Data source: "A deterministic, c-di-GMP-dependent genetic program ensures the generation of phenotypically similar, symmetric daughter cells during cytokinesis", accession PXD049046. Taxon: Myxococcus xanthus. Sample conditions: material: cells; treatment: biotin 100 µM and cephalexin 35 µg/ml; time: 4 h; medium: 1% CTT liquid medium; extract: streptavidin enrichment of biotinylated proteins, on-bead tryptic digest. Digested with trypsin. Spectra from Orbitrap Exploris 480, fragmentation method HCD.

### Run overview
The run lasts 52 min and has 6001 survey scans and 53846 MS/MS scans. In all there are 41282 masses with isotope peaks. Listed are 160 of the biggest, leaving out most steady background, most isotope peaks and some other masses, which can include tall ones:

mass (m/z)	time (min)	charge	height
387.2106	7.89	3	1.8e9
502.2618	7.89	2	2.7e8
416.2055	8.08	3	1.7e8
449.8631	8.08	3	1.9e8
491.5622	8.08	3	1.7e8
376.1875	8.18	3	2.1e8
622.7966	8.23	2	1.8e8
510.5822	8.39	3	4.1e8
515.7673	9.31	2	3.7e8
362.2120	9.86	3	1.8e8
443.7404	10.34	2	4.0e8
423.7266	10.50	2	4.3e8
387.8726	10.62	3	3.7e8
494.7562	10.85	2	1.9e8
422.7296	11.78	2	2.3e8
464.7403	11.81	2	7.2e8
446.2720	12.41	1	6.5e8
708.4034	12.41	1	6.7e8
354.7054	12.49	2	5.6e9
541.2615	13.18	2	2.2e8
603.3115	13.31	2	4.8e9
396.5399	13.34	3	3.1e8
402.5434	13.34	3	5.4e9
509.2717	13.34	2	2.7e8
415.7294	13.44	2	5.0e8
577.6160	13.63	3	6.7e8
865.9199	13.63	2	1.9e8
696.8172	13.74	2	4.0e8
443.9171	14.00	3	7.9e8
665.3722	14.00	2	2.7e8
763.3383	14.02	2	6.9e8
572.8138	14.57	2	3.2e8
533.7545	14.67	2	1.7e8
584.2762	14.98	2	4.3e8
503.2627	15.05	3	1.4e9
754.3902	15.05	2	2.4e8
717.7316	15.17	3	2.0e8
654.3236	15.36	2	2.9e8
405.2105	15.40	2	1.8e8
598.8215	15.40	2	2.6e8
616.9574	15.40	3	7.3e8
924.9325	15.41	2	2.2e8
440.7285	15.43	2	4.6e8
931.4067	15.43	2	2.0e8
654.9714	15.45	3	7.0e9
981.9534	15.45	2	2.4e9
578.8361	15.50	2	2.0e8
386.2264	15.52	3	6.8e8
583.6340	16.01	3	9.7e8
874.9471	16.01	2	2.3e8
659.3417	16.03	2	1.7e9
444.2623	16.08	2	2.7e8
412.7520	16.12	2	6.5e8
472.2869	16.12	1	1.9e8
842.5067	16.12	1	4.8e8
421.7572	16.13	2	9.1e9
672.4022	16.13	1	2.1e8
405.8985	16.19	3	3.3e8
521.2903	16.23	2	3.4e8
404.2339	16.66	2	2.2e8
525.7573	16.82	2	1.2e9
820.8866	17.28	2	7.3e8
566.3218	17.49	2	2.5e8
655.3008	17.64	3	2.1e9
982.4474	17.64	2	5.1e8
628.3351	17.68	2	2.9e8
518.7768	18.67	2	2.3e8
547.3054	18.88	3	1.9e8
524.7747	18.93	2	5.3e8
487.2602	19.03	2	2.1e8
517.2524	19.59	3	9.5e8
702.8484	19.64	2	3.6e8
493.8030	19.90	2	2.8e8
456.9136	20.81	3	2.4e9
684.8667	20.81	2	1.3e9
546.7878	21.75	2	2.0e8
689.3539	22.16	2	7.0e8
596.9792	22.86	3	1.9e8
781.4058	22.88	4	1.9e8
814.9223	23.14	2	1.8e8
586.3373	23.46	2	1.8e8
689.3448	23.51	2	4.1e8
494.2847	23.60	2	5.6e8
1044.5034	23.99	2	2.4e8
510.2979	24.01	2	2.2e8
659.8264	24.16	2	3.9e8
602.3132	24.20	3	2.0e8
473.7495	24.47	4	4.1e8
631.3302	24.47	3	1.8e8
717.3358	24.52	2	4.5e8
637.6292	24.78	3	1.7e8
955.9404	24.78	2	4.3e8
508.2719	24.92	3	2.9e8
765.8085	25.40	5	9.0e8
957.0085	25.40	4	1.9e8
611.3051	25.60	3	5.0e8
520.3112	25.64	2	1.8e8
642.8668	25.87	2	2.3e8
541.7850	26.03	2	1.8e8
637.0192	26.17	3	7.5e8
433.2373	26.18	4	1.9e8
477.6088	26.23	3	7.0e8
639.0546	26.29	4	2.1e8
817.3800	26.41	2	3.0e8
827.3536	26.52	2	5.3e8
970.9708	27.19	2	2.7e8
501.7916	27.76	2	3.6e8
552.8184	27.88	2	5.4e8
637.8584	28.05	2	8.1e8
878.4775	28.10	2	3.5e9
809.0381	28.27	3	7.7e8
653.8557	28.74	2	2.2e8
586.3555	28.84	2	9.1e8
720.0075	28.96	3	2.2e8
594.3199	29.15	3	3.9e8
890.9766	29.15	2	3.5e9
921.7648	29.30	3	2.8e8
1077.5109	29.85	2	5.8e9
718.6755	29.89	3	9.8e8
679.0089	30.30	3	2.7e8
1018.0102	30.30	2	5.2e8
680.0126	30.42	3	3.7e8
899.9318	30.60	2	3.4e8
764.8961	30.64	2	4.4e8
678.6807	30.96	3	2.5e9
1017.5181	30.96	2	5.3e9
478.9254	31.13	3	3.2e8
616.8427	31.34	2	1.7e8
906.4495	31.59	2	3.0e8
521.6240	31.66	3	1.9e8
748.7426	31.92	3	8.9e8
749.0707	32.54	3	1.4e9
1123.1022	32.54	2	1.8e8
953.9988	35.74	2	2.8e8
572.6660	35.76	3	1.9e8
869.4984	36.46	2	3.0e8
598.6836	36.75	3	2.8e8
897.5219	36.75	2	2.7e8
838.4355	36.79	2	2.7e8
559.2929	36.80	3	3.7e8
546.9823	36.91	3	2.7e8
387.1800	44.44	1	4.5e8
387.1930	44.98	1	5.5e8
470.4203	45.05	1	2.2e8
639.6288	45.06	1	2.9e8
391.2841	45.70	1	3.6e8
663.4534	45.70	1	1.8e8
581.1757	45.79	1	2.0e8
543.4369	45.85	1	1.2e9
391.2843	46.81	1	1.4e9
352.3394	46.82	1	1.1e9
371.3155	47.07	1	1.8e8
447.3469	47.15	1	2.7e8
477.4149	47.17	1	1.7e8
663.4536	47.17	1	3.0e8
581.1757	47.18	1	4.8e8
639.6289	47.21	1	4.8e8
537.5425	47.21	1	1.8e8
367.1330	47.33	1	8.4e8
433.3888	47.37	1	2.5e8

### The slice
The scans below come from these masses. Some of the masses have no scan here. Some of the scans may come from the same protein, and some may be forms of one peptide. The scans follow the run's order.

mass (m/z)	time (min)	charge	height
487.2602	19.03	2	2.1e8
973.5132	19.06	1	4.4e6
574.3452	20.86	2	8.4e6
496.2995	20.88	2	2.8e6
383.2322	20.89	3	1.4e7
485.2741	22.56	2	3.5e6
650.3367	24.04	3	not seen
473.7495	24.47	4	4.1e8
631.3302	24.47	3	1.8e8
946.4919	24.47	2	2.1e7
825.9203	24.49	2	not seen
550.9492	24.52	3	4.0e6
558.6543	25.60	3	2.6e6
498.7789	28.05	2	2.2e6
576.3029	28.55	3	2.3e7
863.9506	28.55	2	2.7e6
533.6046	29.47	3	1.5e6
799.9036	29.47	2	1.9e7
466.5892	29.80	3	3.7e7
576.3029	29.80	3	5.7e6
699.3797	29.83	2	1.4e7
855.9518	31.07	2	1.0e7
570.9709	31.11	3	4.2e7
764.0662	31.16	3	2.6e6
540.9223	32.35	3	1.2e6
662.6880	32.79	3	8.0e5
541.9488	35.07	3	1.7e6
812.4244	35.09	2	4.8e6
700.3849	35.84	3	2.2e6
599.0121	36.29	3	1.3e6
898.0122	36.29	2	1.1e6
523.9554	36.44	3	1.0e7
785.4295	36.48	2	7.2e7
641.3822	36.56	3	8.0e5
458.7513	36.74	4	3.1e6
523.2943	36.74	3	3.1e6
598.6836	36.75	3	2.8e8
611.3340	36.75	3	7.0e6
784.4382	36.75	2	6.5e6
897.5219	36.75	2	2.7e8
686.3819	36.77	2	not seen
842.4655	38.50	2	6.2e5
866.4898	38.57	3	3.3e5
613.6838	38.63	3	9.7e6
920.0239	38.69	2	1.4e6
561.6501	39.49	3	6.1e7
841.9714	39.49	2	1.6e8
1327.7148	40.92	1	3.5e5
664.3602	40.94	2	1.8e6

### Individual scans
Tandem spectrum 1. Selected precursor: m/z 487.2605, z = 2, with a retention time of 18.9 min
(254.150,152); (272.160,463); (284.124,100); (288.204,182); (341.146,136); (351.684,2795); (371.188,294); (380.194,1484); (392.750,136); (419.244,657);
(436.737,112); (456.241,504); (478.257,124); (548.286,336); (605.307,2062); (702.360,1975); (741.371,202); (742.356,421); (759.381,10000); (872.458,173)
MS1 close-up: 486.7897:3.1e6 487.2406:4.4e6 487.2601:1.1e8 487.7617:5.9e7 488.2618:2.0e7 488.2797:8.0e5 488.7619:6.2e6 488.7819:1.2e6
Peptide call: TLGPGEMLR [confident]
Ion assignments: 254.150 b(3)-18, 272.160 b(3), 284.124 internal PGE, 288.204 y(2), 341.146 internal GPGE, 351.684 y(6)^2, 371.188 y(7)-18^2, 380.194 y(7)^2, 419.244 y(3), 436.737 y(8)^2, 478.257 precursor-18^2, 548.286 y(4), 605.307 y(5), 702.360 y(6), 741.371 y(7)-18, 742.356 y(7)-17, 759.381 y(7), 872.458 y(8)

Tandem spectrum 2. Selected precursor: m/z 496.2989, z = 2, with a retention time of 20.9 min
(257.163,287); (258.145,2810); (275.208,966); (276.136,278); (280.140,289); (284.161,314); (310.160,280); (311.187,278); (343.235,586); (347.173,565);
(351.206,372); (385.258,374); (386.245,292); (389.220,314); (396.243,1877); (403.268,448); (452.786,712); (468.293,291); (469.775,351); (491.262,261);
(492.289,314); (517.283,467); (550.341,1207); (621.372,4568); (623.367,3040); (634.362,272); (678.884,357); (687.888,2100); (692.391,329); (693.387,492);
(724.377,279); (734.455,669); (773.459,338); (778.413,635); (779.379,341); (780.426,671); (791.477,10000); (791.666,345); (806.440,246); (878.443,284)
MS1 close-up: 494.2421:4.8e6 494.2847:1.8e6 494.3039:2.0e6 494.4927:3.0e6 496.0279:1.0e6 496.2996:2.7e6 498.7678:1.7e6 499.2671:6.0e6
Peptide call: SLGIAFQKK [confident]
Ion assignments: 257.163 internal QK, 258.145 b(3), 275.208 y(2), 276.136 internal FQ, 311.187 y(5)^2, 347.173 internal AFQ, 385.258 y(3)-18, 386.245 y(3)-17, 389.220 internal GIAF, 396.243 y(7)^2, 403.268 y(3), 452.786 y(8)^2, 550.341 y(4), 621.372 y(5), 734.455 y(6), 791.477 y(7)

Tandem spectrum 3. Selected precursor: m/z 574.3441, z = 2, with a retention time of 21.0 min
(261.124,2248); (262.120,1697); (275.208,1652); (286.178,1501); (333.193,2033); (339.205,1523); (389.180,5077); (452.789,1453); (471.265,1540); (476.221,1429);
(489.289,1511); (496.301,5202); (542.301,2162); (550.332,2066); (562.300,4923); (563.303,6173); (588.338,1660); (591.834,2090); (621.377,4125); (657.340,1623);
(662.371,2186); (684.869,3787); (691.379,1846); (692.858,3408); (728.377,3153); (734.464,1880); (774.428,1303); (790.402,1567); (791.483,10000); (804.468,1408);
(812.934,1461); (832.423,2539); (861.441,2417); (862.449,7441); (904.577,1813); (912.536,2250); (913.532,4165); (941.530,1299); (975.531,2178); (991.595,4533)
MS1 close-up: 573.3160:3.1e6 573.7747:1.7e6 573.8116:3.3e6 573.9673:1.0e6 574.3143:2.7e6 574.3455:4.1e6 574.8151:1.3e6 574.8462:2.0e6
Against scan 2, this peptide measures about 156.09 Da heavier. The two peak together, so the shorter may have broken off the longer in the ion source. The peaks in common include scan 2's y(2), y(4), y(5), y(6), y(7) and y(8)^2.
Peptide call: GVSLGIAFQKK [confident]
Ion assignments: 275.208 y(2), 339.205 b(4)-18, 452.789 y(8)^2, 496.301 y(9)^2, 550.332 y(4), 621.377 y(5), 734.464 y(6), 791.483 y(7), 904.577 y(8), 991.595 y(9)

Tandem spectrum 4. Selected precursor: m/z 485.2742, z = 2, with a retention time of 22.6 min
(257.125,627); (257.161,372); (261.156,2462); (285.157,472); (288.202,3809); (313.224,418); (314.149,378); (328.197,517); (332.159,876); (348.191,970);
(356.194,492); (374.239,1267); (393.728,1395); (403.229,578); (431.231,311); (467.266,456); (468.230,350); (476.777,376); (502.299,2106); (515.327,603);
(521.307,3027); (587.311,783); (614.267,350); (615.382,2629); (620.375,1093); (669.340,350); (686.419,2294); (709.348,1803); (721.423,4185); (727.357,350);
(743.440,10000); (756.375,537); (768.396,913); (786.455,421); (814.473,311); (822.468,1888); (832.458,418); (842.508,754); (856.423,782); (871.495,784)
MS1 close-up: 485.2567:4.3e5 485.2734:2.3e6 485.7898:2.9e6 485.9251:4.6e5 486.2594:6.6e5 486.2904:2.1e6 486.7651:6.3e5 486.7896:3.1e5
Peptide call: FTTVFLNK [confident]
Ion assignments: 261.156 y(2), 332.159 b(3)-18, 348.191 internal TVF, 374.239 y(3), 403.229 y(7)-17^2, 431.231 b(4)-18, 521.307 y(4), 620.375 y(5), 721.423 y(6), 822.468 y(7)

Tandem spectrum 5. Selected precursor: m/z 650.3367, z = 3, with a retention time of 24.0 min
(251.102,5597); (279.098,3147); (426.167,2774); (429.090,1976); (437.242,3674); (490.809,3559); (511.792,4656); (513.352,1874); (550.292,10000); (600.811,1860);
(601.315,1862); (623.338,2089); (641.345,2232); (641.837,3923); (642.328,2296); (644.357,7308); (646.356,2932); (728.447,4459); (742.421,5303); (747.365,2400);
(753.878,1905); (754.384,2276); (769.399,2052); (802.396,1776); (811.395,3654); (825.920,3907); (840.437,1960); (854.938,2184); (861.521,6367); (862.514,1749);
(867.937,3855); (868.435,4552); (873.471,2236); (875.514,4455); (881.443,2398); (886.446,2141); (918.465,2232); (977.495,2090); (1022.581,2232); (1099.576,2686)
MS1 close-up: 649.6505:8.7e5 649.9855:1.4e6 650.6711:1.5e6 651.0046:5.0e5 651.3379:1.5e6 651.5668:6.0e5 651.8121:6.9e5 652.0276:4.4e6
Peptide call: LQGD[Carbamidomethyl]GLAFIHAGGTLHER [doubtful]
Ion assignments: 769.399 y(7), 825.920 y(15)^2, 840.437 y(8), 918.465 y(17)^2, 977.495 y(9)

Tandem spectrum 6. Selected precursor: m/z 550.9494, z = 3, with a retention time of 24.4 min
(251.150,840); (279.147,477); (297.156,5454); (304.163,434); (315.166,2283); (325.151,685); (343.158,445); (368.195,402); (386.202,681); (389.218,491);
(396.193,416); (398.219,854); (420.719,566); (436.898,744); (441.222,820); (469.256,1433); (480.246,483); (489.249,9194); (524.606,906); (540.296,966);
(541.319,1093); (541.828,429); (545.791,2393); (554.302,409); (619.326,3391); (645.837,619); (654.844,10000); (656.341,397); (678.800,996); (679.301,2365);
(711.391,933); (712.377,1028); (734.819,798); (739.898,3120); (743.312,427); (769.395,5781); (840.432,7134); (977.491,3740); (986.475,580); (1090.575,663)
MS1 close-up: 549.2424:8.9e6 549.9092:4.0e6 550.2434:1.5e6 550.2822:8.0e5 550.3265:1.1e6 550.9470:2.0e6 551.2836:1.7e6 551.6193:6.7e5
Peptide call: GDGLAFIHAGGTLHER [confident]
Ion assignments: 251.150 internal IH, 304.163 y(2), 315.166 a(4), 325.151 b(4)-18, 343.158 b(4), 389.218 internal GLAF, 398.219 internal FIH, 420.719 y(8)^2, 441.222 y(3), 469.256 internal AFIH, 480.246 y(9)-18^2, 489.249 y(9)^2, 545.791 y(10)^2, 554.302 y(4), 619.326 y(11)^2, 645.837 y(12)-18^2, 654.844 y(12)^2, 656.341 b(7)-18, 711.391 y(13)^2, 712.377 y(6), 739.898 y(14)^2, 769.395 y(7), 840.432 y(8), 977.491 y(9), 1090.575 y(10)

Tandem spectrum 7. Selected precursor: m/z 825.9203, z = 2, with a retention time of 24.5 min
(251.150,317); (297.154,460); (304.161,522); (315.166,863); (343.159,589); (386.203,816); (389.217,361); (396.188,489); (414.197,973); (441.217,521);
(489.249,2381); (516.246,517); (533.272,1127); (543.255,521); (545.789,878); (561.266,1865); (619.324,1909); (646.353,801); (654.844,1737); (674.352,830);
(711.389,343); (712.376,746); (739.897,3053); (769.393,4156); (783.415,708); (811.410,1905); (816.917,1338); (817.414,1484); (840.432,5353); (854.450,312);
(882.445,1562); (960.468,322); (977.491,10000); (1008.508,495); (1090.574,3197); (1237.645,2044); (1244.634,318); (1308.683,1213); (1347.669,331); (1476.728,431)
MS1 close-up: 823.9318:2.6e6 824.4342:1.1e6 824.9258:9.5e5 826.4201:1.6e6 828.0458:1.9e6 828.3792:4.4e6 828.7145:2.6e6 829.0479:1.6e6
The same neutral mass as scan 6, at another charge and at about the same time. The peaks in common include scan 6's y(9), y(9)^2, y(10), y(10)^2, y(11)^2, y(12)^2, y(13)^2 and y(14)^2.
Peptide call: GDGLAFIHAGGTLHER [confident]
Ion assignments: 251.150 internal IH, 304.161 y(2), 315.166 a(4), 343.159 b(4), 386.203 a(5), 389.217 internal GLAF, 396.188 b(5)-18, 414.197 b(5), 441.217 y(3), 489.249 y(9)^2, 533.272 a(6), 543.255 b(6)-18, 545.789 y(10)^2, 561.266 b(6), 619.324 y(11)^2, 646.353 a(7), 654.844 y(12)^2, 674.352 b(7), 711.389 y(13)^2, 712.376 y(6), 739.897 y(14)^2, 769.393 y(7), 783.415 a(8), 811.410 b(8), 816.917 precursor-18^2, 817.414 precursor-17^2, 840.432 y(8), 854.450 a(9), 882.445 b(9), 960.468 y(9)-17, 977.491 y(9), 1090.574 y(10), 1237.645 y(11), 1308.683 y(12), 1347.669 b(14), 1476.728 b(15)

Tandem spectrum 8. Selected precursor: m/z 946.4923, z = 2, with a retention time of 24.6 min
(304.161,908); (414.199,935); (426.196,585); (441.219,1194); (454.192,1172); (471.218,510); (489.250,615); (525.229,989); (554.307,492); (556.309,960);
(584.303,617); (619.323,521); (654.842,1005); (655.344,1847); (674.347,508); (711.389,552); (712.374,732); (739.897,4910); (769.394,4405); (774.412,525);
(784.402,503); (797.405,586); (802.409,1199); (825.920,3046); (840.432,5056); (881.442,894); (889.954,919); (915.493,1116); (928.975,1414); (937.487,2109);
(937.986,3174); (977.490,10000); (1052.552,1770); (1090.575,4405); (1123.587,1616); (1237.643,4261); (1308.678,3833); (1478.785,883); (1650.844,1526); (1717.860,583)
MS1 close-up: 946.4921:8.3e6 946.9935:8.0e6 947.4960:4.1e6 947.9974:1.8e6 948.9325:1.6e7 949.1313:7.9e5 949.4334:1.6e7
Against scan 6, this peptide measures about 241.14 Da heavier. The peaks in common include scan 6's y(7), y(8), y(9), y(9)^2, y(10), y(12)^2, y(13)^2 and y(14)^2. Shifted by that mass: scan 6's b(4) to 584.303 (b(6) here).
Peptide call: LQGDGLAFIHAGGTLHER [confident]
Ion assignments: 304.161 y(2), 414.199 b(4), 441.219 y(3), 454.192 b(5)-17, 471.218 b(5), 489.250 y(9)^2, 554.307 y(4), 556.309 a(6), 584.303 b(6), 619.323 b(13)^2, 654.842 y(12)^2, 655.344 b(7), 711.389 y(13)^2, 712.374 y(6), 739.897 y(14)^2, 769.394 y(7), 774.412 a(8), 784.402 b(8)-18, 797.405 y(15)^2, 802.409 b(8), 825.920 y(16)^2, 840.432 y(8), 881.442 y(17)-17^2, 889.954 y(17)^2, 915.493 b(9), 937.487 precursor-18^2, 937.986 precursor-17^2, 977.490 y(9), 1052.552 b(10), 1090.575 y(10), 1123.587 b(11), 1237.643 b(13), 1308.678 y(12), 1478.785 y(14), 1650.844 y(16), 1717.860 b(17)

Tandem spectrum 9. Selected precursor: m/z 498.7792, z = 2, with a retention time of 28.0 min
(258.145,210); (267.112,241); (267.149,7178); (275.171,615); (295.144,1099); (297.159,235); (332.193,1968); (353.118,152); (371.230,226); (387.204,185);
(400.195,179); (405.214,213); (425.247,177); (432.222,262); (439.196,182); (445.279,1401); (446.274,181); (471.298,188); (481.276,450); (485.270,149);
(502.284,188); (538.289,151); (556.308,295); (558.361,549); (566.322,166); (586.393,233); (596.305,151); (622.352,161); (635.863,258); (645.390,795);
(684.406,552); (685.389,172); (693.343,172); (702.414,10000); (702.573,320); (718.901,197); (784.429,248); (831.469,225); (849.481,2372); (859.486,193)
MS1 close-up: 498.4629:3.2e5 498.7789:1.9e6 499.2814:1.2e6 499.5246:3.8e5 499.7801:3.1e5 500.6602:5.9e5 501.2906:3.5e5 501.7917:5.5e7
Peptide call: FFGSLLGAGK [confident]
Ion assignments: 258.145 y(3)-17, 267.149 a(2), 275.171 y(3), 295.144 b(2), 332.193 y(4), 371.230 internal GSLL, 405.214 internal FGSL, 425.247 y(9)^2, 439.196 b(4), 445.279 y(5), 558.361 y(6), 645.390 y(7), 684.406 y(8)-18, 685.389 y(8)-17, 702.414 y(8), 831.469 y(9)-18, 849.481 y(9)

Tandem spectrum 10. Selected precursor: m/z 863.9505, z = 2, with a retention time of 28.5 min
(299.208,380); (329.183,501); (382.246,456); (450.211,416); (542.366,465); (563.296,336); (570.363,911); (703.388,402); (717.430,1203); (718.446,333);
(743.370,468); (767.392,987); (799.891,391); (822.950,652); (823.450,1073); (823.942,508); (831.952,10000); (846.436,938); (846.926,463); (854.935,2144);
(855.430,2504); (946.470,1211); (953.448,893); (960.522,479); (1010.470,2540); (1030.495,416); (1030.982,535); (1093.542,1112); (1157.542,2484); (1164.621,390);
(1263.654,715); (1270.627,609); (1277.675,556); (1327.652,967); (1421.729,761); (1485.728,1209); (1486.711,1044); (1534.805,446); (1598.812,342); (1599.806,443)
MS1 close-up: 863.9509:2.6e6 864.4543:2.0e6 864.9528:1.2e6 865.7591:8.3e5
Peptide call: KLGTGLFGGEGFIM[Oxidation]QR [confident]
Ion assignments: 299.208 b(3), 329.183 internal LGTG, 382.246 b(4)-18, 450.211 y(3), 542.366 a(6), 563.296 y(4), 570.363 b(6), 703.388 y(6)-64, 717.430 b(7), 743.370 y(14)^2, 767.392 y(6), 799.891 y(15)^2, 831.952 precursor-64^2, 854.935 precursor-18^2, 855.430 precursor-17^2, 946.470 y(9)-64, 953.448 y(8), 960.522 b(10), 1010.470 y(9), 1093.542 y(10)-64, 1157.542 y(10), 1164.621 b(12), 1263.654 y(12)-64, 1270.627 y(11), 1277.675 b(13), 1327.652 y(12), 1421.729 y(14)-64, 1485.728 y(14), 1534.805 y(15)-64, 1598.812 y(15), 1599.806 y(15) iso1

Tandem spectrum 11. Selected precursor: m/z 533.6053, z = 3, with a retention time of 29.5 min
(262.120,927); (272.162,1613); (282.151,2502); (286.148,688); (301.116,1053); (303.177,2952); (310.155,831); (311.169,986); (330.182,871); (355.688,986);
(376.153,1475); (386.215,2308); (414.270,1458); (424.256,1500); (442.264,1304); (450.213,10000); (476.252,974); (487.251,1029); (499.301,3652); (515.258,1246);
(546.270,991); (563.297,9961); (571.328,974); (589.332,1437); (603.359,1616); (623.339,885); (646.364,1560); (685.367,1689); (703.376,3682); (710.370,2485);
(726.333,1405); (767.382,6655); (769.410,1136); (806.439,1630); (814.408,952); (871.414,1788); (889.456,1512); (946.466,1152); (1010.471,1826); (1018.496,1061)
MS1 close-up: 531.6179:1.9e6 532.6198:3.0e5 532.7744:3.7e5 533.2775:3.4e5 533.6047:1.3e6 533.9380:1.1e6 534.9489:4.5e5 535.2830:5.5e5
Against scan 10, this peptide measures about 128.09 Da lighter. Shared peaks include that scan's y(3), y(4), y(6) and y(9). Shifted by that mass: that scan's b(6) to 442.264 (b(5) here), b(7) to 589.332 (b(6) here).
Peptide call: LGTGLFGGEGFIM[Oxidation]QR [confident]
Ion assignments: 262.120 internal FGG, 272.162 b(3), 282.151 y(4)^2, 286.148 y(2)-17, 301.116 internal GGEG, 303.177 y(2), 311.169 b(4)-18, 355.688 y(5)^2, 386.215 y(3)-64, 414.270 a(5), 424.256 b(5)-18, 442.264 b(5), 450.213 y(3), 499.301 y(4)-64, 546.270 y(4)-17, 563.297 y(4), 571.328 b(6)-18, 589.332 b(6), 646.364 b(7), 685.367 b(8)-18, 703.376 b(8), 710.370 y(5), 767.382 y(6), 814.408 b(9)-18, 871.414 b(10)-18, 889.456 b(10), 1010.471 y(9), 1018.496 b(11)-18

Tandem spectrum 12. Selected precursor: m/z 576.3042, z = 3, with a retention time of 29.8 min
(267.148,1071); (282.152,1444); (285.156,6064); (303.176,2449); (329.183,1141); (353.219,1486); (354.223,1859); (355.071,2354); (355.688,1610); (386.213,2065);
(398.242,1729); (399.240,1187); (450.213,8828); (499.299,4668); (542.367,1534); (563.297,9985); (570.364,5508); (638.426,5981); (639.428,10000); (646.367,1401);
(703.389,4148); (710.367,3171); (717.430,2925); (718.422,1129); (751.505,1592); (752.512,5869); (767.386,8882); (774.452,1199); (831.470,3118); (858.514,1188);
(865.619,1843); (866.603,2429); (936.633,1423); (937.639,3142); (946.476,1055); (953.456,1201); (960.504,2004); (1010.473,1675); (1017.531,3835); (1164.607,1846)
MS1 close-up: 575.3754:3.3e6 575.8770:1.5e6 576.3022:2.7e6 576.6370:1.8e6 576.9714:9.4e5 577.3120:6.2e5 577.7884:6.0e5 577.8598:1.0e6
The same neutral mass as scan 10, at another charge. Shared peaks include scan 10's b(7), b(10), b(12), y(3), y(4), y(6), y(8) and y(9).
Peptide call: KLGTGLFGGEGFIM[Oxidation]QR [confident]
Ion assignments: 282.152 y(4)^2, 303.176 y(2), 329.183 internal LGTG, 355.688 y(5)^2, 386.213 y(3)-64, 450.213 y(3), 499.299 y(4)-64, 542.367 a(6), 563.297 y(4), 570.364 b(6), 646.367 y(5)-64, 703.389 y(6)-64, 710.367 y(5), 717.430 b(7), 767.386 y(6), 774.452 b(8), 831.470 b(9), 946.476 y(9)-64, 953.456 y(8), 960.504 b(10), 1010.473 y(9), 1017.531 b(11), 1164.607 b(12)
Another precursor seems to contribute: VNAIIPPLALK [z=2] - 285.156 b(3), 398.242 b(4), 638.426 y(6), 751.505 y(7)

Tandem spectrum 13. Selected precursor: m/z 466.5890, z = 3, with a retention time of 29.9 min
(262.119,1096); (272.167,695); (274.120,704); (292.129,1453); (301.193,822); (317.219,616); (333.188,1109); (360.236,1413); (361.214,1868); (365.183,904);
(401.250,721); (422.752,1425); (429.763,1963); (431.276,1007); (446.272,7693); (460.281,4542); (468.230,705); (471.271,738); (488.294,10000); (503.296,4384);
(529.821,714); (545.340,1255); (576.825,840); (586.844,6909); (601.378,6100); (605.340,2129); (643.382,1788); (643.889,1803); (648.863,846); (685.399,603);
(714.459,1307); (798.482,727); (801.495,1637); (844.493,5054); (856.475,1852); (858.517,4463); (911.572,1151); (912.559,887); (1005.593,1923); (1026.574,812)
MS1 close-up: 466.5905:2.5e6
Peptide call: TSGFFGSLLGAGKR [confident]
Ion assignments: 274.120 internal SGF-18, 292.129 internal SGF, 301.193 y(6)^2, 360.236 y(3), 401.250 y(8)^2, 429.763 y(9)^2, 431.276 y(4), 471.271 y(5)-17, 488.294 y(5), 503.296 y(10)^2, 576.825 y(11)^2, 601.378 y(6), 605.340 y(12)^2, 648.863 y(13)^2, 714.459 y(7), 801.495 y(8), 858.517 y(9), 1005.593 y(10)

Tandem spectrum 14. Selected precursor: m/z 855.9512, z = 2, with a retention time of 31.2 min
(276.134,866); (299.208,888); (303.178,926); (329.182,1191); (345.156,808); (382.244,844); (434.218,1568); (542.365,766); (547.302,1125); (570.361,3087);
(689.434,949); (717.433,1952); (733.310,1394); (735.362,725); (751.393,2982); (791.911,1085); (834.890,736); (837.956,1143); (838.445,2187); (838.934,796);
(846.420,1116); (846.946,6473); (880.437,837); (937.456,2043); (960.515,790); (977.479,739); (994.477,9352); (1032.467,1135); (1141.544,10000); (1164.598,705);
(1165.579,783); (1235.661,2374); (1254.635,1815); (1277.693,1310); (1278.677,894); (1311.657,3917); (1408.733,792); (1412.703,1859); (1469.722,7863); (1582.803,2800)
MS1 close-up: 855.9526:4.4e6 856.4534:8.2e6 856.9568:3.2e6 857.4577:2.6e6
Compared with scan 10, this peptide measures about 16.00 Da lighter. Recurring here: that scan's b(3), b(6), b(7), b(10), b(12) and b(13). Shifted by that mass: that scan's y(3) to 434.218, y(4) to 547.302, y(6) to 751.393, y(8) to 937.456, y(9) to 994.477.
Peptide call: KLGTGLFGGEGFIMQR [confident]
Ion assignments: 299.208 b(3), 303.178 y(2), 329.182 internal LGTG, 382.244 b(4)-18, 434.218 y(3), 542.365 a(6), 547.302 y(4), 570.361 b(6), 689.434 a(7), 717.433 b(7), 735.362 y(14)^2, 751.393 y(6), 791.911 y(15)^2, 846.946 precursor-18^2, 880.437 y(7), 937.456 y(8), 960.515 b(10), 994.477 y(9), 1141.544 y(10), 1164.598 b(12), 1254.635 y(11), 1277.693 b(13), 1311.657 y(12), 1408.733 b(14), 1412.703 y(13), 1469.722 y(14), 1582.803 y(15)

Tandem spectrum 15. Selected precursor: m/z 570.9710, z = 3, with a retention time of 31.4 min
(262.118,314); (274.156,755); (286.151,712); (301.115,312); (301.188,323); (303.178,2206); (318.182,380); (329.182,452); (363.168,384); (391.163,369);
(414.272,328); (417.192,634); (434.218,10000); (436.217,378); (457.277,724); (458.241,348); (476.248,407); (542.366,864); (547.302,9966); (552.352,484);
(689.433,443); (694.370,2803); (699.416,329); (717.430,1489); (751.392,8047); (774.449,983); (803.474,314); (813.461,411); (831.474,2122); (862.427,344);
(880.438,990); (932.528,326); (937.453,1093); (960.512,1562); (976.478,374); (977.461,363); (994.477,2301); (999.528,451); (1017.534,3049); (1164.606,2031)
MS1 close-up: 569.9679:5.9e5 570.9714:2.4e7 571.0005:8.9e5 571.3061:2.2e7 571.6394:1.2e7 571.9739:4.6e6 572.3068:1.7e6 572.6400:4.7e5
Same neutral mass as scan 14, in a different charge state and at about the same time. Shared peaks include that scan's b(12), y(2), y(3), y(4), y(6), y(7), y(8) and y(9).
Peptide call: KLGTGLFGGEGFIMQR [confident]
Ion assignments: 262.118 internal FGG, 274.156 y(4)^2, 286.151 y(2)-17, 301.115 internal GGEG, 303.178 y(2), 318.182 internal GLF, 329.182 internal LGTG, 391.163 internal FGGE, 417.192 y(3)-17, 434.218 y(3), 457.277 b(5), 547.302 y(4), 552.352 b(6)-18, 689.433 a(7), 694.370 y(5), 699.416 b(7)-18, 717.430 b(7), 751.392 y(6), 774.449 b(8), 803.474 a(9), 813.461 b(9)-18, 831.474 b(9), 862.427 y(7)-18, 880.438 y(7), 937.453 y(8), 960.512 b(10), 977.461 y(9)-17, 994.477 y(9), 999.528 b(11)-18, 1017.534 b(11), 1164.606 b(12)

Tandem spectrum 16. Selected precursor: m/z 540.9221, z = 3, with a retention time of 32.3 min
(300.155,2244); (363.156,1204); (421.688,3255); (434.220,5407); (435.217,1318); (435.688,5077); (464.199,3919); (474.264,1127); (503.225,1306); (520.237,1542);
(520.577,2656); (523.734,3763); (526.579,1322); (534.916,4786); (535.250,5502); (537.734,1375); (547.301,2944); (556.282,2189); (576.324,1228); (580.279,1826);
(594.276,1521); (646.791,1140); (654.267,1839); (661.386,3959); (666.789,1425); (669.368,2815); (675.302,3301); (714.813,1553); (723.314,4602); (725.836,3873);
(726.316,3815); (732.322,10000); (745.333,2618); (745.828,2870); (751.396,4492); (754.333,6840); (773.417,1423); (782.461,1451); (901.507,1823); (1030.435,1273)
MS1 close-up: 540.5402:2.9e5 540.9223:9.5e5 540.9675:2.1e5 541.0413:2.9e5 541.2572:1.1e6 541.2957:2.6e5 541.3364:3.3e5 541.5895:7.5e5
Relative to scan 14, the neutral mass is about 90.14 Da lighter. Recurring here: that scan's y(3), y(4) and y(6).
Peptide call: LGTGLFGGEGFIMQR + a calcium ion in place of two protons (+37.947 Da) (site open) [fairly confident]
Ion assignments: 434.220 y(3), 503.225 y(14)^3, 534.916 precursor-18^3, 535.250 precursor-17^3, 547.301 y(4), 646.791 y(11)^2, 666.789 y(12)-17^2, 675.302 y(12)^2, 725.836 y(13)^2, 745.333 y(14)-18^2, 745.828 y(14)-17^2, 751.396 y(6), 754.333 y(14)^2

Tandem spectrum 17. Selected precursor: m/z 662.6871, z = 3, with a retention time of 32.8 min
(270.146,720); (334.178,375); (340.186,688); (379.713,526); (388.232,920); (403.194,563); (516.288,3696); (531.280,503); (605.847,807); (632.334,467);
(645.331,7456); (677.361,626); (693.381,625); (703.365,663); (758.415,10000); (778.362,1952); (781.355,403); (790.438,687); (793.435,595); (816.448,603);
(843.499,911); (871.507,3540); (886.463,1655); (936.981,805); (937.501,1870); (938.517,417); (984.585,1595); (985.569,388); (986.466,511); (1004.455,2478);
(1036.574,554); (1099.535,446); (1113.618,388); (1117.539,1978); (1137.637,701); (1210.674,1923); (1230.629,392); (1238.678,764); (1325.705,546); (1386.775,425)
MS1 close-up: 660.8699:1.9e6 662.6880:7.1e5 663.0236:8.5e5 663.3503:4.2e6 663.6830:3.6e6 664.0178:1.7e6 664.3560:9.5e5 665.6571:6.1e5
Peptide call: LTGESLFTTVFLNKSGSGK [confident]
Ion assignments: 677.361 y(7), 693.381 y(13)^2, 790.438 y(8), 793.435 y(15)^2, 886.463 y(17)^2, 936.981 y(18)^2, 937.501 y(9), 1036.574 y(10), 1137.637 y(11), 1238.678 y(12)

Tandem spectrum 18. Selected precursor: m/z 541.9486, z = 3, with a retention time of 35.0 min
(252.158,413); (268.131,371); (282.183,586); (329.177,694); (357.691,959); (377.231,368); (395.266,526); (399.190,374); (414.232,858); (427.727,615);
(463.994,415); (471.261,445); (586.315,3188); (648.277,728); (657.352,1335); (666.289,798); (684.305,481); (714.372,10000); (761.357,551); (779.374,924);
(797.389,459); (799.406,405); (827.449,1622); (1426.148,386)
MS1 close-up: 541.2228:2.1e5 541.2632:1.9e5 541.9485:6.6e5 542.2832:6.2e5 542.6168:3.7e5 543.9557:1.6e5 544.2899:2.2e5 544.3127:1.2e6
Peptide call: TSGFFGSLLGAGK[Biotin]R [tentative]
Ion assignments: 329.177 y(4)^2, 357.691 y(5)^2, 414.232 y(6)^2, 586.315 y(3), 657.352 y(4), 666.289 b(7)-18, 684.305 b(7), 714.372 y(5), 779.374 b(8)-18, 797.389 b(8)

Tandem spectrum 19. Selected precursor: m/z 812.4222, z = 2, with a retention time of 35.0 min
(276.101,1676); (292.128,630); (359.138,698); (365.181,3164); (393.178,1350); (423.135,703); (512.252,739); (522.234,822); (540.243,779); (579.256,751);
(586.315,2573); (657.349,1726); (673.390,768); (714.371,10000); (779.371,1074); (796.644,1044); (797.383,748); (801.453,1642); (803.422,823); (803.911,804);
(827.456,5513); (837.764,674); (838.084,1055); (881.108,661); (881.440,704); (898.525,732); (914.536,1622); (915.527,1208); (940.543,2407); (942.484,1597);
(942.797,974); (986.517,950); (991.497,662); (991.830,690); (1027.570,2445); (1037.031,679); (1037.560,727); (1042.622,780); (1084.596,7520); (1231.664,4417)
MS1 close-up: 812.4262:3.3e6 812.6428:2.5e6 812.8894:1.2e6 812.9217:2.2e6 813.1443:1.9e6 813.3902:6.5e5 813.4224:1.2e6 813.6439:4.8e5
Compared with scan 13, the neutral mass is about 226.08 Da heavier. Shifted by that mass: that scan's y(3) to 586.315, y(4) to 657.349, y(5) to 714.371, y(6) to 827.456, y(7) to 940.543.
Peptide call: TSGFFGSLLGAGK[Biotin]R [fairly confident]
Ion assignments: 292.128 internal SGF, 365.181 a(4), 393.178 b(4), 512.252 a(5), 522.234 b(5)-18, 540.243 b(5), 579.256 b(6)-18, 586.315 y(3), 657.349 y(4), 714.371 y(5), 779.371 b(8)-18, 797.383 b(8), 803.422 precursor-18^2, 803.911 precursor-17^2, 827.456 y(6), 940.543 y(7), 1027.570 y(8), 1084.596 y(9), 1231.664 y(10)

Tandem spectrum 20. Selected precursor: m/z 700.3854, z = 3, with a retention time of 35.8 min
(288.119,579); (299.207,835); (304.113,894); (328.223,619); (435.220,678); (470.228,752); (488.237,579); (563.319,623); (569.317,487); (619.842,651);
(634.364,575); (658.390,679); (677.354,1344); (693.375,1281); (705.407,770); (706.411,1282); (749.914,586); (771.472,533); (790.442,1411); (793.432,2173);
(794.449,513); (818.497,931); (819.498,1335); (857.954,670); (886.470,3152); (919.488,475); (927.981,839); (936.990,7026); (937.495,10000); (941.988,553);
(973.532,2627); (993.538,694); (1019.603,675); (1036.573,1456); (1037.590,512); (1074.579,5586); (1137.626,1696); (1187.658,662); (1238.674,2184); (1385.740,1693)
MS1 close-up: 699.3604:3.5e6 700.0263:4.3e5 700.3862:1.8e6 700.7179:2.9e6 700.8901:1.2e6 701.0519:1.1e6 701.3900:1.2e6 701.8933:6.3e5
Relative to scan 17, this peptide measures about 113.09 Da heavier. Recurring here: that scan's y(8), y(10), y(11), y(12), y(13)^2, y(15)^2, y(17)^2 and y(18)^2.
Peptide call: LLTGESLFTTVFLNKSGSGK [confident]
Ion assignments: 288.119 internal TGE, 328.223 b(3), 435.220 y(5), 563.319 y(6), 569.317 y(11)^2, 619.842 y(12)^2, 677.354 y(7), 693.375 y(13)^2, 749.914 y(14)^2, 790.442 y(8), 793.432 y(15)^2, 857.954 y(16)^2, 886.470 y(17)^2, 927.981 y(18)-18^2, 936.990 y(18)^2, 937.495 y(18)^2 iso1, 993.538 y(19)^2, 1036.573 y(10), 1137.626 y(11), 1238.674 y(12), 1385.740 y(13)

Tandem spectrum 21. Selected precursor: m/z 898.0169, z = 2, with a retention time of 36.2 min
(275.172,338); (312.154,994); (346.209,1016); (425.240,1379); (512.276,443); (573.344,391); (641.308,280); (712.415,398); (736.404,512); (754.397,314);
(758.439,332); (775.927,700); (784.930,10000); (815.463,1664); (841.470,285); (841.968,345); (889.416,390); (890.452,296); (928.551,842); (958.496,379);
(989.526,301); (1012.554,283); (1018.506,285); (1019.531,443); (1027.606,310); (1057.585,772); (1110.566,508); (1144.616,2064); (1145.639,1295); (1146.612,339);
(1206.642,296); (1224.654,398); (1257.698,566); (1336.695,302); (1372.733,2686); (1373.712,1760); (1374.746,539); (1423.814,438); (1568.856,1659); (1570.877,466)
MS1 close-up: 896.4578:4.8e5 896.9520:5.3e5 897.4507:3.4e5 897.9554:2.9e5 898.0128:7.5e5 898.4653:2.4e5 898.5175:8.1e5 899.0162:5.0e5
Peptide call: IIPVN[Deamidated]LSELGGELIAQK [confident]
Ion assignments: 275.172 y(2), 312.154 internal PVN[Deamidated], 346.209 y(3), 425.240 internal IPVN[Deamidated], 512.276 internal PVN[Deamidated]LS, 736.404 y(14)^2, 758.439 y(7), 775.927 y(15)-18^2, 784.930 y(15)^2, 815.463 y(8), 841.470 y(16)^2, 841.968 y(16)^2 iso1, 928.551 y(9), 1057.585 y(10), 1144.616 y(11), 1257.698 y(12), 1372.733 y(13), 1568.856 y(15)

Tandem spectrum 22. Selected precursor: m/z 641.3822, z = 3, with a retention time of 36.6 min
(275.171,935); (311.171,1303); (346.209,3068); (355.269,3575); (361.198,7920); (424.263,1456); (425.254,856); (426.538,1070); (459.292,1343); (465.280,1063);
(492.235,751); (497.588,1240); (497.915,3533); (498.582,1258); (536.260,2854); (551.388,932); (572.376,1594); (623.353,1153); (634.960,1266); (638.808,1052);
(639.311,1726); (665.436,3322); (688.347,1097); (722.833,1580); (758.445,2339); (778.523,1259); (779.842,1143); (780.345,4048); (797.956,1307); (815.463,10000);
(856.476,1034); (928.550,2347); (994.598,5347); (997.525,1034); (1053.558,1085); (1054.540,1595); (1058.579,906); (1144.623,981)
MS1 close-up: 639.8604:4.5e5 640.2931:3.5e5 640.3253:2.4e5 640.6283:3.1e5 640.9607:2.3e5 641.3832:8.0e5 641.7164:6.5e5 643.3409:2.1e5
Compared with scan 21, the neutral mass is about 127.11 Da heavier. Recurring here: scan 21's y(2), y(3), y(7), y(8), y(9) and y(11).
Peptide call: KIIPVNLSELGGELIAQK [confident]
Ion assignments: 275.171 y(2), 311.171 internal PVN, 346.209 y(3), 355.269 b(3), 459.292 y(4), 551.388 b(5), 572.376 y(5), 665.436 b(6), 758.445 y(7), 778.523 b(7), 815.463 y(8), 928.550 y(9), 994.598 b(9), 1144.623 y(11)

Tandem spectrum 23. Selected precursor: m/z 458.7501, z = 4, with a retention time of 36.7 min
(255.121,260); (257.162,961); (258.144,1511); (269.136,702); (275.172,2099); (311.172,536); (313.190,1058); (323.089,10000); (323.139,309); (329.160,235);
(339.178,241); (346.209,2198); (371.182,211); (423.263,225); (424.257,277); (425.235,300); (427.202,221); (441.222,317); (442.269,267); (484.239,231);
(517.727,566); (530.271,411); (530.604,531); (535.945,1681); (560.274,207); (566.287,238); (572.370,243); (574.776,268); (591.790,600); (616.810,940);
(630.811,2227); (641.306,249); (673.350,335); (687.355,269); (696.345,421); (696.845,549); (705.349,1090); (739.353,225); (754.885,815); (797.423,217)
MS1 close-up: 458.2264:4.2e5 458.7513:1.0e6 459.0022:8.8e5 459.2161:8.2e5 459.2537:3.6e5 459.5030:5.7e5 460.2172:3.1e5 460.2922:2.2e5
Relative to scan 21, this peptide measures about 36.95 Da heavier. Recurring here: that scan's y(2) and y(3). Shifted by that mass, divided by the ion's charge: that scan's y(14)^2 to 754.885.
Peptide call: IIPVNLSELGGELIAQK with a calcium ion in place of two protons (+37.947 Da) (unlocalised) [fairly confident]
Ion assignments: 257.162 y(2)-18, 258.144 y(2)-17, 275.172 y(2), 311.172 internal PVN, 346.209 y(3), 424.257 internal IPVN, 427.202 y(8)^2, 442.269 y(4)-17, 572.370 y(5), 591.790 y(11)^2, 696.345 y(13)-18^2, 696.845 y(13)-17^2, 705.349 y(13)^2, 739.353 y(6), 754.885 y(14)^2

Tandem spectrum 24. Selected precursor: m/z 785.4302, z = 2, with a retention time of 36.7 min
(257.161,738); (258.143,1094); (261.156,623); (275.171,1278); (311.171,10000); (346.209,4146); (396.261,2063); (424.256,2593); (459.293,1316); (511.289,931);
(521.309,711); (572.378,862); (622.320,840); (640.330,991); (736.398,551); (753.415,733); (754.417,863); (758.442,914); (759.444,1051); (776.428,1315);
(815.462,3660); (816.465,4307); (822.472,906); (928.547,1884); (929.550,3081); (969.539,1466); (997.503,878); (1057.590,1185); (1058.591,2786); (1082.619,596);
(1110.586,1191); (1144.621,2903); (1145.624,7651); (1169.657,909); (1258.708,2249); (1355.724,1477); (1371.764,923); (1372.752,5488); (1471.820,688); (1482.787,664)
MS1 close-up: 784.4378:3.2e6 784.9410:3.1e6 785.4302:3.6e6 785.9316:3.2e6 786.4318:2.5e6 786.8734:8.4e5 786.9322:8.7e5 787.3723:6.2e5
Compared with scan 4, this peptide measures about 600.31 Da heavier. Shared peaks include scan 4's y(2), y(4) and y(7).
Peptide call: LTGESLFTTVFLNK [fairly confident]
Ion assignments: 261.156 y(2), 521.309 y(4), 776.428 precursor-18^2, 822.472 y(7), 969.539 y(8), 1082.619 y(9), 1169.657 y(10), 1355.724 y(12)

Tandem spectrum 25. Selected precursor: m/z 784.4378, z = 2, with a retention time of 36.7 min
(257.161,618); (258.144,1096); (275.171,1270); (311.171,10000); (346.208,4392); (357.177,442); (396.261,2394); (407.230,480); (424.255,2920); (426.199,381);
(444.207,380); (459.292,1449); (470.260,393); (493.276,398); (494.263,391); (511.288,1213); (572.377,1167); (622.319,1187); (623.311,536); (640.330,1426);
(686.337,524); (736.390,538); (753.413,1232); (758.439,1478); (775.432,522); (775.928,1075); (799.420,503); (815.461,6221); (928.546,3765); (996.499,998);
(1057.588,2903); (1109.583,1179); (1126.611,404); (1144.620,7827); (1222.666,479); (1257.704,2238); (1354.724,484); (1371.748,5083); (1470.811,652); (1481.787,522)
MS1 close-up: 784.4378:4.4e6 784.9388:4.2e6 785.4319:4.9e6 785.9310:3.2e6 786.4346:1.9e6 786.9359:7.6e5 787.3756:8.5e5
Compared with scan 22, this peptide measures about 354.26 Da lighter. The peaks in common include scan 22's y(2), y(3), y(4), y(5), y(7), y(8), y(9) and y(11). Shifted by that mass: that scan's b(6) to 311.171 (b(3) here), b(7) to 424.255 (b(4) here), b(9) to 640.330 (b(6) here).
Peptide call: PVNLSELGGELIAQK [confident]
Ion assignments: 257.161 y(2)-18, 258.144 y(2)-17, 275.171 y(2), 311.171 b(3), 346.208 y(3), 357.177 internal ELGG, 396.261 a(4), 407.230 b(4)-17, 424.255 b(4), 444.207 internal NLSE, 459.292 y(4), 493.276 b(5)-18, 494.263 b(5)-17, 511.288 b(5), 572.377 y(5), 622.319 b(6)-18, 640.330 b(6), 736.390 b(7)-17, 753.413 b(7), 758.439 y(7), 775.432 precursor-18^2, 775.928 precursor-17^2, 815.461 y(8), 928.546 y(9), 996.499 b(10), 1057.588 y(10), 1109.583 b(11), 1126.611 y(11)-18, 1144.620 y(11), 1222.666 b(12), 1257.704 y(12), 1354.724 y(13)-17, 1371.748 y(13), 1470.811 y(14)

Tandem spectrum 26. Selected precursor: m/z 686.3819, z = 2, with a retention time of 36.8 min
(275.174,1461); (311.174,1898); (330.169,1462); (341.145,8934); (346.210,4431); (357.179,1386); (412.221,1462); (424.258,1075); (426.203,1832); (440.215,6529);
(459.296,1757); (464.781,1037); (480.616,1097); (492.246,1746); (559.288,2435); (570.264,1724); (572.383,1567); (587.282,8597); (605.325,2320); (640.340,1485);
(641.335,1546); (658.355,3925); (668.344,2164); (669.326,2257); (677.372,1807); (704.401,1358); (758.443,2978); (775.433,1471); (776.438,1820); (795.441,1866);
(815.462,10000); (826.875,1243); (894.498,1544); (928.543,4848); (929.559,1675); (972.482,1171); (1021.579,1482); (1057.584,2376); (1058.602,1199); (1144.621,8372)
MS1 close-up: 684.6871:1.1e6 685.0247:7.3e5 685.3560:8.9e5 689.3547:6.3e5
Against scan 25, the neutral mass is about 196.11 Da lighter. Recurring here: scan 25's y(3), y(4), y(5), y(7), y(8), y(9), y(10) and y(11).
Peptide call: NLSELGGELIAQK [fairly confident]
Ion assignments: 275.174 y(2), 330.169 internal LSE, 346.210 y(3), 357.179 internal ELGG, 426.203 b(4)-18, 459.296 y(4), 464.781 y(9)^2, 572.383 y(5), 677.372 precursor-18^2, 758.443 y(7), 815.462 y(8), 928.543 y(9), 1057.584 y(10), 1144.621 y(11)

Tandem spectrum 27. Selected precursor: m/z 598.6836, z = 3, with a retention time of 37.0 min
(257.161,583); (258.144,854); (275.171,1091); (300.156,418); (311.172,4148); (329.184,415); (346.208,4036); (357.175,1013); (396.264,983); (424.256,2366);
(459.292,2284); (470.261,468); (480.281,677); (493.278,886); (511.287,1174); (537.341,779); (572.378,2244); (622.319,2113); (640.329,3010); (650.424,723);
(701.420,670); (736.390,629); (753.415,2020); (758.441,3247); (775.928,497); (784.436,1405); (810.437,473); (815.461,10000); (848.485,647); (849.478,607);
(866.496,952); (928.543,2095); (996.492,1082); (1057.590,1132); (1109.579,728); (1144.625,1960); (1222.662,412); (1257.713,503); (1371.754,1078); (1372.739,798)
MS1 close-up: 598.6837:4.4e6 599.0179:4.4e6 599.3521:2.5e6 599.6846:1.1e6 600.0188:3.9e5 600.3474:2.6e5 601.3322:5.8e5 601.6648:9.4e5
Against scan 21, this peptide measures about 0.99 Da lighter. The peaks in common include that scan's y(2), y(3), y(7), y(8), y(9), y(10), y(11) and y(12). Moved by the same mass, divided by the ion's charge: scan 21's y(13) to 1371.754, y(15)^2 to 784.436.
Peptide call: IIPVNLSELGGELIAQK [confident]
Ion assignments: 257.161 y(2)-18, 258.144 y(2)-17, 275.171 y(2), 300.156 internal ELG, 311.172 internal PVN, 329.184 y(3)-17, 346.208 y(3), 357.175 internal ELGG, 424.256 internal IPVN, 459.292 y(4), 511.287 internal PVNLS, 537.341 b(5), 572.378 y(5), 640.329 internal PVNLSE, 650.424 b(6), 701.420 y(6), 758.441 y(7), 775.928 y(15)-17^2, 784.436 y(15)^2, 815.461 y(8), 848.485 b(8)-18, 849.478 b(8)-17, 866.496 b(8), 928.543 y(9), 1057.590 y(10), 1144.625 y(11), 1222.662 b(12), 1257.713 y(12), 1371.754 y(13)

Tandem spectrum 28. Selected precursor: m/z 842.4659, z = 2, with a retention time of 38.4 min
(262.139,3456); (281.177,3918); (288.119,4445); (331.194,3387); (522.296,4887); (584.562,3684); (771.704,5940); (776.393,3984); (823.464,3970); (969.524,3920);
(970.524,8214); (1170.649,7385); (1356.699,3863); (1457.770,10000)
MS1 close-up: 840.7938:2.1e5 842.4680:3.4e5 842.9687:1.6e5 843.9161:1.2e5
Relative to scan 20, this peptide measures about 415.22 Da lighter. Moved by the same mass: that scan's y(7) to 262.139 (y(2) here), y(12) to 823.464 (y(7) here), y(13) to 970.524 (y(8) here).
Peptide call: LLTGESLFTTVFLN[Deamidated]K [confident]
Ion assignments: 262.139 y(2), 288.119 internal TGE, 522.296 y(4), 823.464 y(7), 970.524 y(8), 1170.649 y(10), 1356.699 y(12), 1457.770 y(13)

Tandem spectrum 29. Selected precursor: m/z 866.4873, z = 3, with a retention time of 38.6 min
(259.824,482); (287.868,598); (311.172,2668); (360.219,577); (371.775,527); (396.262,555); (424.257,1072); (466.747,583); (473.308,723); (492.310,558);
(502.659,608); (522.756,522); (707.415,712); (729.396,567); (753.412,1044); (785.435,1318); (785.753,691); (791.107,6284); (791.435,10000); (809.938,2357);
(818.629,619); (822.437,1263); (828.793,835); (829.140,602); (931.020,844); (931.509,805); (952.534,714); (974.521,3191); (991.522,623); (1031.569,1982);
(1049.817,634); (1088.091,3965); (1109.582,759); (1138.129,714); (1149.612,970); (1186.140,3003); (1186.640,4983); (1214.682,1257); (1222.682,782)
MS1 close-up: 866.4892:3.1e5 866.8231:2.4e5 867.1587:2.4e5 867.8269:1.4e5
Compared with scan 27, this peptide measures about 803.41 Da heavier. Shared peaks include scan 27's b(12). Moved by the same mass, divided by the ion's charge: scan 27's y(3) to 1149.612 (y(11) here), y(15)^2 to 1186.140 (y(23)^2 here).
Peptide call: IIPVNLSELGGELIAQKDSFLAAAK [fairly confident]
Ion assignments: 311.172 internal PVN, 360.219 y(4), 424.257 internal IPVN, 473.308 y(5), 707.415 y(7), 809.938 y(16)^2, 822.437 y(8), 828.793 y(24)^3, 931.020 y(18)^2, 974.521 y(19)^2, 1088.091 y(21)^2, 1149.612 y(11), 1186.140 y(23)^2, 1186.640 y(23)^2 iso1, 1222.682 b(12)

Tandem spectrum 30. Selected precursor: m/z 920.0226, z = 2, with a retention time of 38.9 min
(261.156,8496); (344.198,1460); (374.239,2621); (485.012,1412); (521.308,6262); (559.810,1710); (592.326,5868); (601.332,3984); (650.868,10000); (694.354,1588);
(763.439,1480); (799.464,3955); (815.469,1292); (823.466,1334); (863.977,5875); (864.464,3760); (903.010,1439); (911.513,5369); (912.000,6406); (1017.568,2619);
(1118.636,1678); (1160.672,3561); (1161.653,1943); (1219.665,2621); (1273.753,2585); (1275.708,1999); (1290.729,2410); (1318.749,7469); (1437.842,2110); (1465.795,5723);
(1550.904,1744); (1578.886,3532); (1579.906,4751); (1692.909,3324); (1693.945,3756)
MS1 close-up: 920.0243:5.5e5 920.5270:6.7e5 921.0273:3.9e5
Relative to scan 4, the neutral mass is about 869.50 Da heavier. Recurring here: scan 4's y(2), y(3) and y(4).
Peptide call: RLLTGESLFTTVFLNK [fairly confident]
Ion assignments: 261.156 y(2), 374.239 y(3), 521.308 y(4), 559.810 b(10)^2, 601.332 b(11)-18^2, 650.868 b(12)-18^2, 911.513 precursor-17^2, 1017.568 b(9), 1118.636 b(10), 1219.665 b(11), 1318.749 b(12), 1465.795 b(13), 1578.886 b(14), 1692.909 b(15)

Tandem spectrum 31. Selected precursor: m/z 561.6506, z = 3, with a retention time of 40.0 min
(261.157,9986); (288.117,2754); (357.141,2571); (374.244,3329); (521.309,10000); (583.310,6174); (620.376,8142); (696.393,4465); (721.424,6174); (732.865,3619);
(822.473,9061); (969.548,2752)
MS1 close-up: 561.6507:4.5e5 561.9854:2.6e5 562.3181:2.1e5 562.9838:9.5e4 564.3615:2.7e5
Compared with scan 28, this peptide measures about 0.99 Da lighter. Moved by the same mass: scan 28's y(2) to 261.157, y(4) to 521.309, y(7) to 822.473, y(8) to 969.548.
Peptide call: LLTGESLFTTVFLNK [confident]
Ion assignments: 261.157 y(2), 288.117 internal TGE, 374.244 y(3), 521.309 y(4), 583.310 b(6)-18, 620.376 y(5), 696.393 b(7)-18, 721.424 y(6), 822.473 y(7), 969.548 y(8)

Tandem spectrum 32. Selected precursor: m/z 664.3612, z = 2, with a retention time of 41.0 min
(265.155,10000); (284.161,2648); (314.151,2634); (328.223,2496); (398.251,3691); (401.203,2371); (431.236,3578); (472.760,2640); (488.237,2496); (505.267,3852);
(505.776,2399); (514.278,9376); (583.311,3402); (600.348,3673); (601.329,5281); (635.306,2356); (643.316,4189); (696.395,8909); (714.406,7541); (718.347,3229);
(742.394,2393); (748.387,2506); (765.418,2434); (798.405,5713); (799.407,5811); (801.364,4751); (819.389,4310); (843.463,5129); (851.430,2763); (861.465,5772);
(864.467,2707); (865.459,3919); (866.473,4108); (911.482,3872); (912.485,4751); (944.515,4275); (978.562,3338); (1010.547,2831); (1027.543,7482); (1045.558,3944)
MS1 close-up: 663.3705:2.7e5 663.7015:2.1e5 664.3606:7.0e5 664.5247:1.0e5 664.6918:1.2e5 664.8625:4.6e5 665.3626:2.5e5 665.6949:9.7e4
Peptide call: LLTGESLFTTVF [confident]
Ion assignments: 265.155 y(2), 328.223 b(3), 401.203 internal LTGE, 514.278 b(5), 583.311 b(6)-18, 601.329 b(6), 696.395 b(7)-18, 714.406 b(7), 843.463 b(8)-18, 861.465 b(8), 944.515 b(9)-18, 1045.558 b(10)-18

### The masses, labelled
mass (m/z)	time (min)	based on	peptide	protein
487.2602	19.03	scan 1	TLGPGEMLR	TIGR00266 family protein (Q1DF90)
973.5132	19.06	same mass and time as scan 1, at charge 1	TLGPGEMLR	TIGR00266 family protein (Q1DF90)
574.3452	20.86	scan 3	GVSLGIAFQKK	TIGR00266 family protein (Q1DF90)
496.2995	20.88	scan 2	SLGIAFQKK	TIGR00266 family protein (Q1DF90)
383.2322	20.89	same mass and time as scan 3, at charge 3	GVSLGIAFQKK	TIGR00266 family protein (Q1DF90)
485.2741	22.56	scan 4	FTTVFLNK	TIGR00266 family protein (Q1DF90)
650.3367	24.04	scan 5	LQGD[Carbamidomethyl]GLAFIHAGGTLHER (only a guess)	TIGR00266 family protein (Q1DF90), if the peptide is right
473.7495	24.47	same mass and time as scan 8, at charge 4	LQGDGLAFIHAGGTLHER	TIGR00266 family protein (Q1DF90)
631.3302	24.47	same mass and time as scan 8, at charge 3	LQGDGLAFIHAGGTLHER	TIGR00266 family protein (Q1DF90)
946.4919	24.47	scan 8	LQGDGLAFIHAGGTLHER	TIGR00266 family protein (Q1DF90)
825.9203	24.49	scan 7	GDGLAFIHAGGTLHER	TIGR00266 family protein (Q1DF90)
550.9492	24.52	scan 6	GDGLAFIHAGGTLHER	TIGR00266 family protein (Q1DF90)
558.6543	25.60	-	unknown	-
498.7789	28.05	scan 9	FFGSLLGAGK	TIGR00266 family protein (Q1DF90)
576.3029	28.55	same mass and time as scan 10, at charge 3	KLGTGLFGGEGFIM[Oxidation]QR	TIGR00266 family protein (Q1DF90)
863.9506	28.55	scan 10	KLGTGLFGGEGFIM[Oxidation]QR	TIGR00266 family protein (Q1DF90)
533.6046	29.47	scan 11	LGTGLFGGEGFIM[Oxidation]QR	TIGR00266 family protein (Q1DF90)
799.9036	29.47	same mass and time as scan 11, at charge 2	LGTGLFGGEGFIM[Oxidation]QR	TIGR00266 family protein (Q1DF90)
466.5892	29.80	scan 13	TSGFFGSLLGAGKR	TIGR00266 family protein (Q1DF90)
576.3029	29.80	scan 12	KLGTGLFGGEGFIM[Oxidation]QR	TIGR00266 family protein (Q1DF90)
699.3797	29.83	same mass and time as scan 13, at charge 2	TSGFFGSLLGAGKR	TIGR00266 family protein (Q1DF90)
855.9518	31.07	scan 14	KLGTGLFGGEGFIMQR	TIGR00266 family protein (Q1DF90)
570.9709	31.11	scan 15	KLGTGLFGGEGFIMQR	TIGR00266 family protein (Q1DF90)
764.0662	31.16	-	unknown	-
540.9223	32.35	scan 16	LGTGLFGGEGFIMQR and a calcium ion in place of two protons (+37.947 Da), position not fixed by the fragments	TIGR00266 family protein (Q1DF90)
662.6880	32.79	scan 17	LTGESLFTTVFLNKSGSGK	TIGR00266 family protein (Q1DF90)
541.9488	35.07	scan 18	TSGFFGSLLGAGK[Biotin]R (only a guess)	TIGR00266 family protein (Q1DF90), if the peptide is right
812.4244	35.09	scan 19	TSGFFGSLLGAGK[Biotin]R	TIGR00266 family protein (Q1DF90)
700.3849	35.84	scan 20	LLTGESLFTTVFLNKSGSGK	TIGR00266 family protein (Q1DF90)
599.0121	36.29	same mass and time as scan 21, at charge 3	IIPVN[Deamidated]LSELGGELIAQK	TIGR00266 family protein (Q1DF90)
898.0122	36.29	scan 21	IIPVN[Deamidated]LSELGGELIAQK	TIGR00266 family protein (Q1DF90)
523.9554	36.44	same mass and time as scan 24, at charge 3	LTGESLFTTVFLNK	TIGR00266 family protein (Q1DF90)
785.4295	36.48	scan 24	LTGESLFTTVFLNK	TIGR00266 family protein (Q1DF90)
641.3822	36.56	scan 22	KIIPVNLSELGGELIAQK	TIGR00266 family protein (Q1DF90)
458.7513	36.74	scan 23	IIPVNLSELGGELIAQK with a calcium ion in place of two protons (+37.947 Da); the site is not settled	TIGR00266 family protein (Q1DF90)
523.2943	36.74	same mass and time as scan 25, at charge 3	PVNLSELGGELIAQK	TIGR00266 family protein (Q1DF90)
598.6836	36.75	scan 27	IIPVNLSELGGELIAQK	TIGR00266 family protein (Q1DF90)
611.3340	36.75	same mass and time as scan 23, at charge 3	IIPVNLSELGGELIAQK plus a calcium ion in place of two protons (+37.947 Da), site not determined	TIGR00266 family protein (Q1DF90)
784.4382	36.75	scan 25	PVNLSELGGELIAQK	TIGR00266 family protein (Q1DF90)
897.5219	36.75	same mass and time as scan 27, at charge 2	IIPVNLSELGGELIAQK	TIGR00266 family protein (Q1DF90)
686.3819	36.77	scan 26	NLSELGGELIAQK	TIGR00266 family protein (Q1DF90)
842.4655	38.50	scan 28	LLTGESLFTTVFLN[Deamidated]K	TIGR00266 family protein (Q1DF90)
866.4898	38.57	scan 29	IIPVNLSELGGELIAQKDSFLAAAK	TIGR00266 family protein (Q1DF90)
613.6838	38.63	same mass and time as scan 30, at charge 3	RLLTGESLFTTVFLNK	TIGR00266 family protein (Q1DF90)
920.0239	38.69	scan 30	RLLTGESLFTTVFLNK	TIGR00266 family protein (Q1DF90)
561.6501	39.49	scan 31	LLTGESLFTTVFLNK	TIGR00266 family protein (Q1DF90)
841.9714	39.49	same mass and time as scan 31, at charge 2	LLTGESLFTTVFLNK	TIGR00266 family protein (Q1DF90)
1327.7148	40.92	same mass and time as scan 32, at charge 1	LLTGESLFTTVF	TIGR00266 family protein (Q1DF90)
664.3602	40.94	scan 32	LLTGESLFTTVF	TIGR00266 family protein (Q1DF90)

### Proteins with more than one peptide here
- Scans 1, 2, 3, 4, 6, 7, 8, 9, 10, 11, 12, 13, 14, 15, 16, 17, 19, 20, 21, 22, 23, 24, 25, 26, 27, 28, 29, 30, 31 and 32: 21 peptides of TIGR00266 family protein (MXAN_0412, Q1DF90). These scans cover residues 56-89 and 101-179 of its 265 residues. Scans 5 and 18 may belong here too.